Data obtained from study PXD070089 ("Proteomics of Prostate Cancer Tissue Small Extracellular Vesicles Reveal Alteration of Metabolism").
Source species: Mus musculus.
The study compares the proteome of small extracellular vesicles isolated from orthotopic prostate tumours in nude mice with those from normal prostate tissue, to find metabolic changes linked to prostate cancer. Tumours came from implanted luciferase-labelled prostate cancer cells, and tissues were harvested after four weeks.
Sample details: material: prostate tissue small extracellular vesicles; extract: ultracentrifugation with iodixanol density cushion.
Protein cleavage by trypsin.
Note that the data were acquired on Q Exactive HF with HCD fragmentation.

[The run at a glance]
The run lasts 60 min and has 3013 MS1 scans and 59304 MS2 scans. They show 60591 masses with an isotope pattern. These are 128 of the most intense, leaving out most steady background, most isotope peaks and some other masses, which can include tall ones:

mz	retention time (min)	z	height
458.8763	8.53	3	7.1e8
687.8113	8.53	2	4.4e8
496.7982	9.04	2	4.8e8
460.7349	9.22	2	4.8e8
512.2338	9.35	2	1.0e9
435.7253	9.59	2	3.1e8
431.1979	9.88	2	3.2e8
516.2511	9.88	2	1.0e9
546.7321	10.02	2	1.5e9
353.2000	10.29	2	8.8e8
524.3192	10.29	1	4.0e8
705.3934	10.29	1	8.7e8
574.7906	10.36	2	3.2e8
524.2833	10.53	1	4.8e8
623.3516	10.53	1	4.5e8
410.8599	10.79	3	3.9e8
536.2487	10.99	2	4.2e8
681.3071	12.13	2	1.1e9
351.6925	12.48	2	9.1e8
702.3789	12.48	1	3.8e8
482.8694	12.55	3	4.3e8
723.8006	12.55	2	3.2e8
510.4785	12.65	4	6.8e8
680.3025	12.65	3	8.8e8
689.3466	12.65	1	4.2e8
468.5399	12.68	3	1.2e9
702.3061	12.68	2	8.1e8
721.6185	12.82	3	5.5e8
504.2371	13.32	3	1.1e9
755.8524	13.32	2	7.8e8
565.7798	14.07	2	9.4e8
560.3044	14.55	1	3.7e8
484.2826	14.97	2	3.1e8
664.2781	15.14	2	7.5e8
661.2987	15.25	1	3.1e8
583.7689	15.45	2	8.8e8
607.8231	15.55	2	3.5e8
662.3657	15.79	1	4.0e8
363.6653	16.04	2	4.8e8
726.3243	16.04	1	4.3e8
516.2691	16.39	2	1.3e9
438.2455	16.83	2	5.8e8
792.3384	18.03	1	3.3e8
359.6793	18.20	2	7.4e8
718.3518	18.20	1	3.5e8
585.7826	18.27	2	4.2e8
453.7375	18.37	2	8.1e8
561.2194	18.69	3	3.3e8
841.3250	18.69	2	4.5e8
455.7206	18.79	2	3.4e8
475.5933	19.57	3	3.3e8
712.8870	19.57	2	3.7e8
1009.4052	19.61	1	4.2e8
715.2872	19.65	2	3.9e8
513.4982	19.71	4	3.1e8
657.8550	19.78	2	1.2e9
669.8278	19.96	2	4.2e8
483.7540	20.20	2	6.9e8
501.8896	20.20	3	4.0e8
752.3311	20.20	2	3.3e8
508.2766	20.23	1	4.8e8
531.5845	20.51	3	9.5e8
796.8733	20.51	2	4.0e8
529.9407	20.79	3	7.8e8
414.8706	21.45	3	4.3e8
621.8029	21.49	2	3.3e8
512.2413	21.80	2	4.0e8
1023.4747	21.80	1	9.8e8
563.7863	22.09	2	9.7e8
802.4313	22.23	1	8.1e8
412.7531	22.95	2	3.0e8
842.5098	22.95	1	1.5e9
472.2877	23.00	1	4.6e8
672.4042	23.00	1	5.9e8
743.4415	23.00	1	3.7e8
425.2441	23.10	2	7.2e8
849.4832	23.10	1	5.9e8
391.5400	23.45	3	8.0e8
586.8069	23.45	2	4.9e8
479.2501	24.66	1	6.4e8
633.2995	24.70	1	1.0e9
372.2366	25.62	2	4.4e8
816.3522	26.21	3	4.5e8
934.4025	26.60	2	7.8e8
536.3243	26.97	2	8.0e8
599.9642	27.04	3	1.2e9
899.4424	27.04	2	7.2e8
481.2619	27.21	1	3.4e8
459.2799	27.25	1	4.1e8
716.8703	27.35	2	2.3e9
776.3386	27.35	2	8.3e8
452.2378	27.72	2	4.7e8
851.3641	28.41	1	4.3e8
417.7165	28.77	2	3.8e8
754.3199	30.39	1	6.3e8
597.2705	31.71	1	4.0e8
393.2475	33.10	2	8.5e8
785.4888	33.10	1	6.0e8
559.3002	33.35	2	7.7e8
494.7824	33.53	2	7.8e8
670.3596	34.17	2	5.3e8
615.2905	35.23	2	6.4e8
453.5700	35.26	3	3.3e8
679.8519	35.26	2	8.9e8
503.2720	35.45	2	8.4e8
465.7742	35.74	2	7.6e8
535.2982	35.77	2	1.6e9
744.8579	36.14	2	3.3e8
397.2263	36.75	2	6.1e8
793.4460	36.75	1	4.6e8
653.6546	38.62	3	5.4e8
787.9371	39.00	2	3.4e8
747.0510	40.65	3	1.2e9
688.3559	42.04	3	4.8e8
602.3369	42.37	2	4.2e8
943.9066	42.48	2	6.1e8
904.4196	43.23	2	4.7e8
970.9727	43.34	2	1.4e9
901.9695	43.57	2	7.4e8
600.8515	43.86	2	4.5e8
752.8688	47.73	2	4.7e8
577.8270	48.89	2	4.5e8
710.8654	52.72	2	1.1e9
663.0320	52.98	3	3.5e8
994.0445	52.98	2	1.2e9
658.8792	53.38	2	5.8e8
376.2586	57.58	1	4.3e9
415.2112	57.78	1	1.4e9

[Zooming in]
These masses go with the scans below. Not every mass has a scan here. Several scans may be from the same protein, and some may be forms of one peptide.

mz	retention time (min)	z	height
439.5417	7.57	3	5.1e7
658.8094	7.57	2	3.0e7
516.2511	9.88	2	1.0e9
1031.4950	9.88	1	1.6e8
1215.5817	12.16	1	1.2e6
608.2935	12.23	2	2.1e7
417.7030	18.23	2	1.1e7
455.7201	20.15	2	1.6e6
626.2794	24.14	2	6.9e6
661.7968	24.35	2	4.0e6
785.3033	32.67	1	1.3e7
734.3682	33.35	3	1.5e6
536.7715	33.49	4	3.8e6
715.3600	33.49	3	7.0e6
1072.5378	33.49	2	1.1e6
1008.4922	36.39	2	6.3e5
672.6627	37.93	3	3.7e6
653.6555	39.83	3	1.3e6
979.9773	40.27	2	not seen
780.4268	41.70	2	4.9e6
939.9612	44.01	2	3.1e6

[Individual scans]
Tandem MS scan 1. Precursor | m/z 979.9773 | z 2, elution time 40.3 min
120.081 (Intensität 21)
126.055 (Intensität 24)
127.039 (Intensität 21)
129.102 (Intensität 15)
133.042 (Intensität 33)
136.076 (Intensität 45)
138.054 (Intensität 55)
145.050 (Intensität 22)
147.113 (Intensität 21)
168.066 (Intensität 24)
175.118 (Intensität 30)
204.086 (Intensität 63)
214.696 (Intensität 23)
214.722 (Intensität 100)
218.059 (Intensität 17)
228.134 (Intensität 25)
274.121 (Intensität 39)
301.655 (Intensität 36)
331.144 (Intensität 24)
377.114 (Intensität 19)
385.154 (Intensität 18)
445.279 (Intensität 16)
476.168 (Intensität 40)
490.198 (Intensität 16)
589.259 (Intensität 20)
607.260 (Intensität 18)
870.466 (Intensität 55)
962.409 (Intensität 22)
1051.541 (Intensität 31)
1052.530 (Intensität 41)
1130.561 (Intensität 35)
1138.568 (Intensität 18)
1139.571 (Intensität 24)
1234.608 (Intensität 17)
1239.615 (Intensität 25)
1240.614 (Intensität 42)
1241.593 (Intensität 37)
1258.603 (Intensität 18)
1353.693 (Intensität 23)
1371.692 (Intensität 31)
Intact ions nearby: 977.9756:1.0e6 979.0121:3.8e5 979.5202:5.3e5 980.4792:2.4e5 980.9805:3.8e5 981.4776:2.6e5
Candidates, best first:
- EFC[Carbamidomethyl]GLITSPTGPLAAC[Carbamidomethyl]HK | 0.90
Annotation: 147.113 y1; 1051.541 y10; 1138.568 y11; 1239.615 y12; 607.260 b5; 129.102 y1-18; 120.081 imm. F; 133.042 imm. C(cam); 1139.571 y11 M+1

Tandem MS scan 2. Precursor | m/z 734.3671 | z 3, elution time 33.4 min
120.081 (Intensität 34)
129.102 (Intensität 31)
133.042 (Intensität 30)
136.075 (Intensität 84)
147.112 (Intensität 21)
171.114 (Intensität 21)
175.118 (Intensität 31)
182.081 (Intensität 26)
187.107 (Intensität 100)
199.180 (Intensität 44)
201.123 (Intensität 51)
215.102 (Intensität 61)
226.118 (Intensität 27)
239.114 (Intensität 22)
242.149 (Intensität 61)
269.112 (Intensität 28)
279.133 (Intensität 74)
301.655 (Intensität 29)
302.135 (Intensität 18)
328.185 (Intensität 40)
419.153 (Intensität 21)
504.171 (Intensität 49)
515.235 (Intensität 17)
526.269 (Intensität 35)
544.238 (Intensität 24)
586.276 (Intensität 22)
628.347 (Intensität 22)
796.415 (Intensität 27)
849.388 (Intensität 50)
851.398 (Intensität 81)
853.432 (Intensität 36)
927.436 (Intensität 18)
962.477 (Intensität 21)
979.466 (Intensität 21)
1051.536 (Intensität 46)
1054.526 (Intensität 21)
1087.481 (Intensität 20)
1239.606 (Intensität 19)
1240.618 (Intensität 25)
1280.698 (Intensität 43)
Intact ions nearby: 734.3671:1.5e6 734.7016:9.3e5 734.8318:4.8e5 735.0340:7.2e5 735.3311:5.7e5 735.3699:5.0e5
Candidates, best first:
- GK[Carbamidomethyl]EFC[Carbamidomethyl]GLITSPTGPLAAC[Carbamidomethyl]HK | 0.20
- GKE[Carbamidomethyl]FC[Carbamidomethyl]GLITSPTGPLAAC[Carbamidomethyl]HK | 0.15
Too few site-determining ions to place the modification firmly.
Annotation for the leading candidate: 147.112 y1; 515.235 y4; 586.276 y5; 796.415 y7; 853.432 y8; 1051.536 y10; 526.269 y10(2+); 1239.606 y12; 849.388 b7; 962.477 b8; 129.102 y1-18; 226.118 b2-17; 120.081 imm. F; 133.042 imm. C(cam); 1240.618 y12 M+1

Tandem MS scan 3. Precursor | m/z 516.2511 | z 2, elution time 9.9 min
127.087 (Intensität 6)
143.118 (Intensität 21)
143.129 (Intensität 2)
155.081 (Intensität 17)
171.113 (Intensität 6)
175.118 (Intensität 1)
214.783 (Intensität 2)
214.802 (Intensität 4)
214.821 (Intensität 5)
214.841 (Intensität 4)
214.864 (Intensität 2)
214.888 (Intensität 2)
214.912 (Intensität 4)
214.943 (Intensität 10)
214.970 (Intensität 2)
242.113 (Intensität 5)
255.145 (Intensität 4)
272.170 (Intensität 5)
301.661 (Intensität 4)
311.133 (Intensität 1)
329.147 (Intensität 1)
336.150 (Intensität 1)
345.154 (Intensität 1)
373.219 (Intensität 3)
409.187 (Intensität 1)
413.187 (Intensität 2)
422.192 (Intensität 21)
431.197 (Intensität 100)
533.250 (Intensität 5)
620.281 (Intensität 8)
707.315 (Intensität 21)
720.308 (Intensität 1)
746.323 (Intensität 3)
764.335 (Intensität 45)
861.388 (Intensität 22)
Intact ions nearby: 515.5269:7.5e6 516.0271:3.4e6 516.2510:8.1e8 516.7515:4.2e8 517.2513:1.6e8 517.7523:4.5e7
Candidates, best first:
- AVPGSSC[Carbamidomethyl]TPR | 0.99
Annotation: 175.118 y1; 272.170 y2; 373.219 y3; 533.250 y4; 620.281 y5; 707.315 y6; 764.335 y7; 861.388 y8; 431.197 y8(2+); 171.113 b2; 255.145 y2-17; 345.154 y6-18(2+); 746.323 y7-18; 422.192 y8-18(2+); 143.118 a2; 127.087 int(PG-28); 155.081 int(PG); 242.113 int(PGS); 329.147 int(PGSS)

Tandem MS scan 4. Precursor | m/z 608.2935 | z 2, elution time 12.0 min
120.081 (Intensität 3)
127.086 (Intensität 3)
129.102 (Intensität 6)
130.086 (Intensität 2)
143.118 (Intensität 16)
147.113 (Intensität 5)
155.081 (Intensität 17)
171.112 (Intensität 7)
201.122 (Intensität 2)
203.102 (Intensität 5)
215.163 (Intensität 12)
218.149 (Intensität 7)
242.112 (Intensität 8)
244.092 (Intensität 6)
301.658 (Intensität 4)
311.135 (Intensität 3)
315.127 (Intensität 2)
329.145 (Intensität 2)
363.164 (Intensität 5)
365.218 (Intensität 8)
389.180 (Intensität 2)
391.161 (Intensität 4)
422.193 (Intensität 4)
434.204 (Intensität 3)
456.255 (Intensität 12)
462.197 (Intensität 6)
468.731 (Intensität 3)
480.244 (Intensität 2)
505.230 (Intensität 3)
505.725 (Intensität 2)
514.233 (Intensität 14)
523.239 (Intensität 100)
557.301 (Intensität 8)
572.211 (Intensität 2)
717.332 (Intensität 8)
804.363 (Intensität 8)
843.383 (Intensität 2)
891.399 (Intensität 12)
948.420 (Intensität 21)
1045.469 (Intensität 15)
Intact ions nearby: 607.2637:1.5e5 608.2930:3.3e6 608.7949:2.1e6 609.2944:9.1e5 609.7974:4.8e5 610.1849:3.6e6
Against scan 3, the neutral mass is about 184.08 Da heavier. Recurring here: scan 3's b2. Moved by the same mass: scan 3's y2 to 456.255 (y4 here), y3 to 557.301 (y5 here), y4 to 717.332 (y6 here), y5 to 804.363 (y7 here), y6 to 891.399 (y8 here).
Candidates, best first:
- AVPGSSC[Carbamidomethyl]TPRPS | 0.99
Annotation: 203.102 y2; 456.255 y4; 557.301 y5; 717.332 y6; 804.363 y7; 891.399 y8; 948.420 y9; 1045.469 y10; 523.239 y10(2+); 171.112 b2; 514.233 y10-18(2+); 143.118 a2; 127.086 int(PG-28); 155.081 int(PG); 242.112 int(PGS); 329.145 int(PGSS)

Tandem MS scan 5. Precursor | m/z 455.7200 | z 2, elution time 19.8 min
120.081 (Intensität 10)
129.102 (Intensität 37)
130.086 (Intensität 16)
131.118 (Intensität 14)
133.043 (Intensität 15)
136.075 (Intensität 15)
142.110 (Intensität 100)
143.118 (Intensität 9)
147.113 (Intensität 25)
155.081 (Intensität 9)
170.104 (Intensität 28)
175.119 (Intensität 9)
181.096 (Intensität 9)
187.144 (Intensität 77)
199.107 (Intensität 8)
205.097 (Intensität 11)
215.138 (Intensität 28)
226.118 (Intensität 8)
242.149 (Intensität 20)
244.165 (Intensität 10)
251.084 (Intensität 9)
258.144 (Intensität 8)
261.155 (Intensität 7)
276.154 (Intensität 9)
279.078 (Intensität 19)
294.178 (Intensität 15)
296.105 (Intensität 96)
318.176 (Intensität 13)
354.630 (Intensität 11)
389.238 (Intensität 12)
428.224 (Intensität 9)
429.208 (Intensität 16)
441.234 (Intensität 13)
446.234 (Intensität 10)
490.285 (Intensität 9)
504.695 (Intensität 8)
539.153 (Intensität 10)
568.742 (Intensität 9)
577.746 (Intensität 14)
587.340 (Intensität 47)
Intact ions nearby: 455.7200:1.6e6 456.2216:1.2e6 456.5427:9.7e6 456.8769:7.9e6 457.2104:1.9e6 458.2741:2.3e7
Candidates, best first:
- C[Carbamidomethyl]YPTLEK | 0.99
Annotation: 147.113 y1; 276.154 y2; 389.238 y3; 490.285 y4; 587.340 y5; 129.102 y1-18; 130.086 y1-17; 258.144 y2-18; 133.043 a1; 296.105 a2; 441.234 int(PTLE); 136.075 imm. Y

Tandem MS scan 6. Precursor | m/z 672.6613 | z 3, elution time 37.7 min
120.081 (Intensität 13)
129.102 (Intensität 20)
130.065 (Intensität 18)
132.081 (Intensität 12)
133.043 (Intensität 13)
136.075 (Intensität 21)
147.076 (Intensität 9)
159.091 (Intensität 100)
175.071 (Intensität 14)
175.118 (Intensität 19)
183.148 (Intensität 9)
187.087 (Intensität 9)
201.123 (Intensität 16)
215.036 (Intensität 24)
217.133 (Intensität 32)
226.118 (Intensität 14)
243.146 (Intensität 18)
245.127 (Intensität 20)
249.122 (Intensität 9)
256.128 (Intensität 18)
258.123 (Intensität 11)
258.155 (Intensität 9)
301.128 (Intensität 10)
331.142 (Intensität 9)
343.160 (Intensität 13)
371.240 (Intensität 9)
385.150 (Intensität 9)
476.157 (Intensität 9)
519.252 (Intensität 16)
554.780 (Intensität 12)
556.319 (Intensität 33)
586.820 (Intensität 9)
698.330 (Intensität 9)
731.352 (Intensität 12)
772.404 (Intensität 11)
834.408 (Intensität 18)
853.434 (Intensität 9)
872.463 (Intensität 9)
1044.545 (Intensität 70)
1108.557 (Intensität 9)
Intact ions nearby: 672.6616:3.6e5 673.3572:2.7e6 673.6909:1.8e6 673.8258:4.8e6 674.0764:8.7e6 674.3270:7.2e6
Candidates, best first:
- EFC[Carbamidomethyl]GLITSPTGPLAAC[Carbamidomethyl]H[Carbamidomethyl]K | 0.30
Annotation: 853.434 y7; 1108.557 y10; 554.780 y10(2+); 129.102 y1-18; 476.157 b4-18; 249.122 a2; 120.081 imm. F; 133.043 imm. C(cam)

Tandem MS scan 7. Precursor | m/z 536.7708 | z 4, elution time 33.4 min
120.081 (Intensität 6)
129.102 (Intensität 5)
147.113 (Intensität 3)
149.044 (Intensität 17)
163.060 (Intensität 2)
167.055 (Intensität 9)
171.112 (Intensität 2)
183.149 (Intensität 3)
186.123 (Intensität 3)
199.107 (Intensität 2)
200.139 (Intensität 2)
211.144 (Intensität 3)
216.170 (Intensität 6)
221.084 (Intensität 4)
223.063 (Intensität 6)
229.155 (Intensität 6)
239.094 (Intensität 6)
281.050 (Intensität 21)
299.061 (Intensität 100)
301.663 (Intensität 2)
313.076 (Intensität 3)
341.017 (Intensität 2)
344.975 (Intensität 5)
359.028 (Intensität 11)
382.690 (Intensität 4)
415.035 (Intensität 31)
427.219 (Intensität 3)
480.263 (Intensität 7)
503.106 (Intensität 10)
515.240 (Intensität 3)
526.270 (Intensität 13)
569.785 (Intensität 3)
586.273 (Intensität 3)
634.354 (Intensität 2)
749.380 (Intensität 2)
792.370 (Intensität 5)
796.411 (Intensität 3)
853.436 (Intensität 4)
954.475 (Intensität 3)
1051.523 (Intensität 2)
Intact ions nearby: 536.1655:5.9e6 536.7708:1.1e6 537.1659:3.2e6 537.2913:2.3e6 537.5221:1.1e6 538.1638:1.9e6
Relative to scan 1, this peptide measures about 185.11 Da heavier. The peaks in common include scan 1's y1 and y10. Shifted by that mass: scan 1's b5 to 792.370 (b7 here).
Candidates, best first:
- GKEFC[Carbamidomethyl]GLITSPTGPLAAC[Carbamidomethyl]HK | 0.99
Annotation: 147.113 y1; 515.240 y4; 586.273 y5; 796.411 y7; 853.436 y8; 427.219 y8(2+); 954.475 y9; 1051.523 y10; 526.270 y10(2+); 569.785 y11(2+); 186.123 b2; 792.370 b7; 129.102 y1-18; 120.081 imm. F

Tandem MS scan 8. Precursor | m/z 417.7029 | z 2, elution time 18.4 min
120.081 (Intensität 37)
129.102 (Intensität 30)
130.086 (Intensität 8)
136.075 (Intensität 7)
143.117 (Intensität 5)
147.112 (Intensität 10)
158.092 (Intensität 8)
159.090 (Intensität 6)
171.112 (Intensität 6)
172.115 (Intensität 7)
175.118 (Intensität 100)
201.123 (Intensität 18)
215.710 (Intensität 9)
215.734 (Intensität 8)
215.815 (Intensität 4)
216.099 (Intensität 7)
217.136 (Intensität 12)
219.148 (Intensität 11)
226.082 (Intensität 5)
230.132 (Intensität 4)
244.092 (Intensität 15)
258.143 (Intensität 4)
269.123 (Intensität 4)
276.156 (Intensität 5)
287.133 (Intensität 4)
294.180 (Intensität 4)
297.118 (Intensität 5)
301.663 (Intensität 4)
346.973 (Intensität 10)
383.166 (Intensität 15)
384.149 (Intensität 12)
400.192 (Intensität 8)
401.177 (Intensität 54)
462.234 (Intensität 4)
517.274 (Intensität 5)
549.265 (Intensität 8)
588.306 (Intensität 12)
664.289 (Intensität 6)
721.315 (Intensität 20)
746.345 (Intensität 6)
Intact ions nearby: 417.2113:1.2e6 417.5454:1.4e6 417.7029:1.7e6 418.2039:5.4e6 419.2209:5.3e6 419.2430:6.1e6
Candidates, best first:
- LGDSWEK | 0.75
- IGDSWEK | 0.20
The sequence fits with Ile and with Leu.
Annotation for the leading candidate: 147.112 y1; 276.156 y2; 462.234 y3; 549.265 y4; 664.289 y5; 721.315 y6; 171.112 b2; 129.102 y1-18; 130.086 y1-17; 143.117 a2; 258.143 a3; 159.090 imm. W

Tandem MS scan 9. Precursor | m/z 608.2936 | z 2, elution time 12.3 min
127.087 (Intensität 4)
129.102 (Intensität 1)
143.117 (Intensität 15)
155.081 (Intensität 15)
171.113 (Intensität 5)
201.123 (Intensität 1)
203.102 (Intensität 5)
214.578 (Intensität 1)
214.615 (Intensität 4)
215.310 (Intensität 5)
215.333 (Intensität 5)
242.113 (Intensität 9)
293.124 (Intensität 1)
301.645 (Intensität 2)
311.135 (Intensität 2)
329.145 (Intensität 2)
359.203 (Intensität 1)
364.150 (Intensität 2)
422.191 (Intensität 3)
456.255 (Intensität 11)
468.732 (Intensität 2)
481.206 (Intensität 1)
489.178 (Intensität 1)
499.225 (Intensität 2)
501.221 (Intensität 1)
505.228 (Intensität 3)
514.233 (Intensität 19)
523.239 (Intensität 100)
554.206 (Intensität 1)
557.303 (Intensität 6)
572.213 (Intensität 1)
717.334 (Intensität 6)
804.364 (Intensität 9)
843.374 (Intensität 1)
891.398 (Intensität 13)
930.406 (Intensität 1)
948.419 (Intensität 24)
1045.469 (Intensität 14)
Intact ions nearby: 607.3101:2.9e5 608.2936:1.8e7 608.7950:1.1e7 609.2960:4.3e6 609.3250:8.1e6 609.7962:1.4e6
Same precursor as scan 4 and at about the same time. The peaks in common include that scan's y4, y5, y6, y7, y8, y9, y10 and y10(2+).
Candidates, best first:
- AVPGSSC[Carbamidomethyl]TPRPS | 0.99
Annotation: 203.102 y2; 359.203 y3; 456.255 y4; 557.303 y5; 717.334 y6; 804.364 y7; 891.398 y8; 948.419 y9; 1045.469 y10; 523.239 y10(2+); 171.113 b2; 930.406 y9-18; 514.233 y10-18(2+); 143.117 a2; 127.087 int(PG-28); 155.081 int(PG); 242.113 int(PGS); 329.145 int(PGSS); 489.178 int(PGSSC[Carbamidomethyl])

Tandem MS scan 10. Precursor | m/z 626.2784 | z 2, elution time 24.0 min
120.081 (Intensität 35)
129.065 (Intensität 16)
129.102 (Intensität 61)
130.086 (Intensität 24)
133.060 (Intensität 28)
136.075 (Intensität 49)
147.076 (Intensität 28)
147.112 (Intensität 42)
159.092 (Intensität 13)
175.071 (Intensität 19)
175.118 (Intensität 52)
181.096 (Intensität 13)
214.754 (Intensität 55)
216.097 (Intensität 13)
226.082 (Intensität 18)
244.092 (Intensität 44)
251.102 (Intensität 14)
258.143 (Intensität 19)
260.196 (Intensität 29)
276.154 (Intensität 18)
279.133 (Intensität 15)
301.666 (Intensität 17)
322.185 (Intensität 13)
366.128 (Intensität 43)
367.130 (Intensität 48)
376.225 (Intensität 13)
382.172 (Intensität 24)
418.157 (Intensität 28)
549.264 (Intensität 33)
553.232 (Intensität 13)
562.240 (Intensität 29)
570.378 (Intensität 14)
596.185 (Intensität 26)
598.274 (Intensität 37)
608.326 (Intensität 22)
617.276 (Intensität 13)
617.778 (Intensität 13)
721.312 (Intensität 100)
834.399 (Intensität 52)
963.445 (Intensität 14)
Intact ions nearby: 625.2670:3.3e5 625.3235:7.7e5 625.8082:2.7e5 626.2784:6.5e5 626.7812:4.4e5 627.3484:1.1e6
Candidates, best first:
- SSNELGDSWEK | 0.99
Annotation: 147.112 y1; 276.154 y2; 549.264 y4; 721.312 y6; 834.399 y7; 963.445 y8; 175.071 b2; 418.157 b4; 129.102 y1-18; 130.086 y1-17; 258.143 y2-18; 147.076 a2; 617.276 p-18(2+); 159.092 imm. W; 617.778 p-18(2+) M+1

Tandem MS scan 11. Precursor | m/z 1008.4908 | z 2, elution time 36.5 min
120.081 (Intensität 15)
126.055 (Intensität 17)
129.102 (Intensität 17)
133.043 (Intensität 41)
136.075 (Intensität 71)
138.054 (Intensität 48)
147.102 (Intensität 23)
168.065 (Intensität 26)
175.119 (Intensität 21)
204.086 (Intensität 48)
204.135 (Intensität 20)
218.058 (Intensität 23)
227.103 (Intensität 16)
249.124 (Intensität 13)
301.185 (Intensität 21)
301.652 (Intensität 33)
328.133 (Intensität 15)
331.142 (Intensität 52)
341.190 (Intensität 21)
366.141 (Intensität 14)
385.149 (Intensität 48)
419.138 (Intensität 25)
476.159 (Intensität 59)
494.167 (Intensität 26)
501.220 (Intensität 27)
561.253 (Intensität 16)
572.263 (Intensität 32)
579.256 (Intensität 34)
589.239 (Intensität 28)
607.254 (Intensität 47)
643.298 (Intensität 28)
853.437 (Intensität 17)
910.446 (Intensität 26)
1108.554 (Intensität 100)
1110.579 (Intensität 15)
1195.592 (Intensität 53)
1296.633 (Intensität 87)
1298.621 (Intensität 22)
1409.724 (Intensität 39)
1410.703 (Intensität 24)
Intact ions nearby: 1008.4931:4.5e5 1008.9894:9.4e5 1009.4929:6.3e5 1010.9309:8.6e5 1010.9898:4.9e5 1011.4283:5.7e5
Against scan 1, this peptide measures about 57.03 Da heavier. The peaks in common include that scan's b5. Shifted by that mass: scan 1's y10 to 1108.554, y11 to 1195.592, y12 to 1296.633.
Candidates, best first:
- EFC[Carbamidomethyl]GLITSPTGPLAAC[Carbamidomethyl]H[Carbamidomethyl]K | 0.70
Annotation: 341.190 y2; 501.220 y3; 572.263 y4; 643.298 y5; 853.437 y7; 910.446 y8; 1108.554 y10; 1195.592 y11; 1296.633 y12; 1409.724 y13; 494.167 b4; 607.254 b5; 129.102 y1-18; 419.138 b3-18; 476.159 b4-18; 589.239 b5-18; 249.124 a2; 579.256 a5; 218.058 int(C[Carbamidomethyl]G); 331.142 int(C[Carbamidomethyl]GL); 120.081 imm. F; 133.043 imm. C(cam)

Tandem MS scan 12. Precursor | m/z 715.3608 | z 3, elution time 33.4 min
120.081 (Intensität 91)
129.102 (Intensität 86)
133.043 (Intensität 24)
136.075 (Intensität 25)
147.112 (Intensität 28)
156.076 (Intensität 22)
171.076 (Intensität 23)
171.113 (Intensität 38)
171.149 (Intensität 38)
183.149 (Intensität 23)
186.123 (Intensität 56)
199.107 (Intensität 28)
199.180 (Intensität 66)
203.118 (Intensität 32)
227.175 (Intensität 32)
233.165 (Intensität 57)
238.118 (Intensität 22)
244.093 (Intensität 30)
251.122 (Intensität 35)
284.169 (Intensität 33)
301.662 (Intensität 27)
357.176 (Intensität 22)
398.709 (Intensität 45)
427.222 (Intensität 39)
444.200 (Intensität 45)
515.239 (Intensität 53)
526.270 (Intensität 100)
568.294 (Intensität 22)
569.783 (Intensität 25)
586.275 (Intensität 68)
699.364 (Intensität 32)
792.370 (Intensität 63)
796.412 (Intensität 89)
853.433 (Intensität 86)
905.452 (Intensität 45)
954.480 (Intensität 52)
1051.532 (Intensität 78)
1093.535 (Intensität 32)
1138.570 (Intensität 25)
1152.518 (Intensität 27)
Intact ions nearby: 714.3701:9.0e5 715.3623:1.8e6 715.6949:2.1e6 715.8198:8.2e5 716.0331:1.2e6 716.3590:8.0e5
Same neutral mass as scan 7, at another charge and at about the same time. Recurring here: that scan's y5, y7, y8, y8(2+), y9, y10, y10(2+) and y11(2+).
Candidates, best first:
- GKEFC[Carbamidomethyl]GLITSPTGPLAAC[Carbamidomethyl]HK | 0.99
Annotation: 147.112 y1; 284.169 y2; 444.200 y3; 515.239 y4; 586.275 y5; 699.364 y6; 796.412 y7; 398.709 y7(2+); 853.433 y8; 427.222 y8(2+); 954.480 y9; 1051.532 y10; 526.270 y10(2+); 1138.570 y11; 569.783 y11(2+); 186.123 b2; 792.370 b7; 905.452 b8; 1093.535 b10; 129.102 y1-18; 171.113 int(GL); 199.107 int(PT); 199.180 int(LI-28); 227.175 int(LI); 120.081 imm. F; 133.043 imm. C(cam)

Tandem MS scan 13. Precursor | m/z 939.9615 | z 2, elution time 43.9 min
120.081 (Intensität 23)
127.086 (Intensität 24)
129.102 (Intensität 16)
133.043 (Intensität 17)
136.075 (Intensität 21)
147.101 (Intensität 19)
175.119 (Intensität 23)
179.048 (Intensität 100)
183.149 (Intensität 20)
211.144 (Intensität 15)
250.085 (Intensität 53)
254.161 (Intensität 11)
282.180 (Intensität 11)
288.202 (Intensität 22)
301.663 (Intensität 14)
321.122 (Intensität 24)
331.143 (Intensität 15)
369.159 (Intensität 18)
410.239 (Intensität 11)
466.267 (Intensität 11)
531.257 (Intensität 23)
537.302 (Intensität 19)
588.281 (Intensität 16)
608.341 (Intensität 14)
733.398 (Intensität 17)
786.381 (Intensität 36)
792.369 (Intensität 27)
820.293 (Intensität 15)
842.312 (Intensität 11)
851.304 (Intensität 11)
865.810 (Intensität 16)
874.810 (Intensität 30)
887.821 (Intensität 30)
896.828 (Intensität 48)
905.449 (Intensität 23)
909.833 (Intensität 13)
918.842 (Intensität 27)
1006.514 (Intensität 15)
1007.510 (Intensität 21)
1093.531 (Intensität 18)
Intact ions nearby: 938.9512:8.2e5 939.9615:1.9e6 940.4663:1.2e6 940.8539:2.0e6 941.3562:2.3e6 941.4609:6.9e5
Against scan 7, the neutral mass is about 265.15 Da lighter. The peaks in common include scan 7's b7. Moved by the same mass: scan 7's y5 to 321.122 (y3 here), y7 to 531.257 (y5 here), y8 to 588.281 (y6 here), y10 to 786.381 (y8 here).
Candidates, best first:
- GKEFC[Carbamidomethyl]GLITSPTGPLAAC[Carbamidomethyl] | 0.99
Annotation: 179.048 y1; 250.085 y2; 321.122 y3; 531.257 y5; 588.281 y6; 786.381 y8; 792.369 b7; 905.449 b8; 1093.531 b10; 282.180 int(PLA); 331.143 int(C[Carbamidomethyl]GL); 466.267 int(PTGPL); 537.302 int(PTGPLA); 120.081 imm. F; 133.043 imm. C(cam)

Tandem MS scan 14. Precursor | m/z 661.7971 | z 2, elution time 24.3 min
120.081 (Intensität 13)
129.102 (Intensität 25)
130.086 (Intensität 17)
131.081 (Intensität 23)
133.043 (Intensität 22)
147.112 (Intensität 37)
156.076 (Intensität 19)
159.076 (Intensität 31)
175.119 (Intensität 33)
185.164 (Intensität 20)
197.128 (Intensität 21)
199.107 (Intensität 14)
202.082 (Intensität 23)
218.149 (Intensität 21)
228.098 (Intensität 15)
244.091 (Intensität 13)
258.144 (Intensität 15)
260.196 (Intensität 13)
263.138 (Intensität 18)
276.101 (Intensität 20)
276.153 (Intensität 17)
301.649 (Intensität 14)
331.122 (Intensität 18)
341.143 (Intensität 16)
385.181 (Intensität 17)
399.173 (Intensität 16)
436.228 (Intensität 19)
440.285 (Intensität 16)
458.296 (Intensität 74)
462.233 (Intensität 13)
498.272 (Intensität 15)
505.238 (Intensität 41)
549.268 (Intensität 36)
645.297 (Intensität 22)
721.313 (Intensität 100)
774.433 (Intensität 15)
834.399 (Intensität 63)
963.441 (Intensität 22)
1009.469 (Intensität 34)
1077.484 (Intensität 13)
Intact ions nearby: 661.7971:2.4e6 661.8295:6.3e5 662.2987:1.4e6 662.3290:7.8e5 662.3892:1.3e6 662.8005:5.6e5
Relative to scan 10, the neutral mass is about 71.04 Da heavier. The peaks in common include that scan's y1, y2, y4, y6, y7 and y8.
Candidates, best first:
- ASSNELGDSWEK | 0.99
Annotation: 147.112 y1; 276.153 y2; 462.233 y3; 549.268 y4; 721.313 y6; 834.399 y7; 963.441 y8; 1077.484 y9; 159.076 b2; 129.102 y1-18; 130.086 y1-17; 258.144 y2-18; 228.098 b3-18; 131.081 a2; 202.082 int(SN); 244.091 int(NE); 331.122 int(SNE)

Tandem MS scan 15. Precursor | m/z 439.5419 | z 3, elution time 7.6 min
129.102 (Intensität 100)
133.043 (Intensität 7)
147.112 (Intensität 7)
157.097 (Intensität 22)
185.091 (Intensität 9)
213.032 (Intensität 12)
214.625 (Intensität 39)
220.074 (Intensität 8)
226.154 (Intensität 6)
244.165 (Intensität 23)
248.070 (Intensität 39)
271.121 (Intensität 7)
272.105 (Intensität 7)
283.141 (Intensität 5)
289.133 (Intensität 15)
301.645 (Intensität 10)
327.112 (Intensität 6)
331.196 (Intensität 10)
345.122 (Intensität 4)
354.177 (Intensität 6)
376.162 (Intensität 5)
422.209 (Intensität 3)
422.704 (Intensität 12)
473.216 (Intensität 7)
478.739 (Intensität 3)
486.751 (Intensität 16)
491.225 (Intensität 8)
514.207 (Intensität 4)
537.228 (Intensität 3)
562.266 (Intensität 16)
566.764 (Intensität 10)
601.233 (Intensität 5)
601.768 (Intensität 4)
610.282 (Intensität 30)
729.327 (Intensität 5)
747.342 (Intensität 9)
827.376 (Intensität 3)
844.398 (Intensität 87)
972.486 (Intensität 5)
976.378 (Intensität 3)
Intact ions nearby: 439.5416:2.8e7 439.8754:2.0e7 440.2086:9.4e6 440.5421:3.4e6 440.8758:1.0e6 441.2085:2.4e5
Candidates, best first:
- PSC[Carbamidomethyl]KPGQAC[Carbamidomethyl]SPK | 0.99
Annotation: 147.112 y1; 244.165 y2; 331.196 y3; 491.225 y4; 562.266 y5; 747.342 y7; 844.398 y8; 422.704 y8(2+); 972.486 y9; 486.751 y9(2+); 566.764 y10(2+); 610.282 y11(2+); 185.091 b2; 345.122 b3; 473.216 b4; 537.228 b10(2+); 129.102 y1-18; 226.154 y2-18; 729.327 y7-18; 827.376 y8-17; 601.768 y11-17(2+); 327.112 b3-18; 157.097 a2; 220.074 int(SC[Carbamidomethyl]-28); 248.070 int(SC[Carbamidomethyl]); 283.141 int(PGQ); 289.133 int(C[Carbamidomethyl]K); 354.177 int(PGQA); 376.162 int(SC[Carbamidomethyl]K); 514.207 int(PGQAC[Carbamidomethyl]); 133.043 imm. C(cam)

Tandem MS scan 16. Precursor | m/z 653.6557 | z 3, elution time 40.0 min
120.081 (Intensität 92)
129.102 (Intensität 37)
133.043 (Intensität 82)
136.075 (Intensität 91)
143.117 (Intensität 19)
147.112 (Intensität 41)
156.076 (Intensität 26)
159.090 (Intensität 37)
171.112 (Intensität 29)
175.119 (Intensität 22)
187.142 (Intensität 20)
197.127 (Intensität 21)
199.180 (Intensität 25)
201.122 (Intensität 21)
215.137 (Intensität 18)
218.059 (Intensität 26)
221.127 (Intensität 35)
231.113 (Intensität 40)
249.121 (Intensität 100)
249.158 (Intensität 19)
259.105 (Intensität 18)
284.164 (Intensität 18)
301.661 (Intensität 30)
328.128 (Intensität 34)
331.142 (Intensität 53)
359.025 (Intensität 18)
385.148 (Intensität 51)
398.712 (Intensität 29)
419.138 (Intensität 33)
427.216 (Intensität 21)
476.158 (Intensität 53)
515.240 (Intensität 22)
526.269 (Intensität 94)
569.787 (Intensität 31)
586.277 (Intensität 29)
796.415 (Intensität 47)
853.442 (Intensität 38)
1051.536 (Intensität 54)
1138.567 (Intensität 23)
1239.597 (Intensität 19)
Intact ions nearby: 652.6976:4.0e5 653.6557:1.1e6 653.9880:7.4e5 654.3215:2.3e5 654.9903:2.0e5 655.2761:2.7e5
Same neutral mass as scan 1, in a different charge state and at about the same time. Recurring here: that scan's y1, y10, y11 and y12.
Candidates, best first:
- EFC[Carbamidomethyl]GLITSPTGPLAAC[Carbamidomethyl]HK | 0.90
Annotation: 147.112 y1; 515.240 y4; 586.277 y5; 796.415 y7; 398.712 y7(2+); 853.442 y8; 427.216 y8(2+); 1051.536 y10; 526.269 y10(2+); 1138.567 y11; 569.787 y11(2+); 1239.597 y12; 129.102 y1-18; 259.105 b2-18; 419.138 b3-18; 476.158 b4-18; 249.121 a2; 143.117 int(GL-28); 171.112 int(GL); 187.142 int(IT-28); 197.127 int(IT-18); 215.137 int(IT); 218.059 int(C[Carbamidomethyl]G); 331.142 int(C[Carbamidomethyl]GL); 120.081 imm. F; 133.043 imm. C(cam)

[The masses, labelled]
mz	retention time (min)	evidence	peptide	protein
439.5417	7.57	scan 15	PSC[Carbamidomethyl]KPGQAC[Carbamidomethyl]SPK	Fcgbpl1
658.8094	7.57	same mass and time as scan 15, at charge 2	PSC[Carbamidomethyl]KPGQAC[Carbamidomethyl]SPK	Fcgbpl1
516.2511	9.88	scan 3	AVPGSSC[Carbamidomethyl]TPR	Fcgbpl1
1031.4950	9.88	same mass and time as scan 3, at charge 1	AVPGSSC[Carbamidomethyl]TPR	Fcgbpl1
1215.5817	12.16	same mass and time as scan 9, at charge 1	AVPGSSC[Carbamidomethyl]TPRPS	Fcgbpl1
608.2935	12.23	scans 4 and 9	AVPGSSC[Carbamidomethyl]TPRPS	Fcgbpl1
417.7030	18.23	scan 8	LGDSWEK (I or L uncertain)	Fcgbpl1
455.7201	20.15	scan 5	C[Carbamidomethyl]YPTLEK	Fcgbpl1
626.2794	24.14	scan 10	SSNELGDSWEK	Fcgbpl1
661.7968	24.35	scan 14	ASSNELGDSWEK	Fcgbpl1
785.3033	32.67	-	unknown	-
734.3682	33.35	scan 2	GK[Carbamidomethyl]EFC[Carbamidomethyl]GLITSPTGPLAAC[Carbamidomethyl]HK (only a guess)	Fcgbpl1, if the peptide is right
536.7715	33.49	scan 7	GKEFC[Carbamidomethyl]GLITSPTGPLAAC[Carbamidomethyl]HK	Fcgbpl1
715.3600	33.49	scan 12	GKEFC[Carbamidomethyl]GLITSPTGPLAAC[Carbamidomethyl]HK	Fcgbpl1
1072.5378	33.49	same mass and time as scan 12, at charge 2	GKEFC[Carbamidomethyl]GLITSPTGPLAAC[Carbamidomethyl]HK	Fcgbpl1
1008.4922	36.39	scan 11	EFC[Carbamidomethyl]GLITSPTGPLAAC[Carbamidomethyl]H[Carbamidomethyl]K (uncertain)	Fcgbpl1, if the peptide is right
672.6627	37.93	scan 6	EFC[Carbamidomethyl]GLITSPTGPLAAC[Carbamidomethyl]H[Carbamidomethyl]K (only a guess)	Fcgbpl1, if the peptide is right
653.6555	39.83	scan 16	EFC[Carbamidomethyl]GLITSPTGPLAAC[Carbamidomethyl]HK	Fcgbpl1
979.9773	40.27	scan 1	EFC[Carbamidomethyl]GLITSPTGPLAAC[Carbamidomethyl]HK	Fcgbpl1
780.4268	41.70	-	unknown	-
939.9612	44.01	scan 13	GKEFC[Carbamidomethyl]GLITSPTGPLAAC[Carbamidomethyl]	Fcgbpl1

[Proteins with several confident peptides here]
- Scans 1, 3, 4, 5, 7, 8, 9, 10, 12, 13, 14, 15 and 16: 10 peptides of Mucin-2 (Fcgbpl1, E9PVG8). These scans cover residues 992-1032 and 1036-1055 of its 2581 residues. Scans 2, 6 and 11 may belong here too.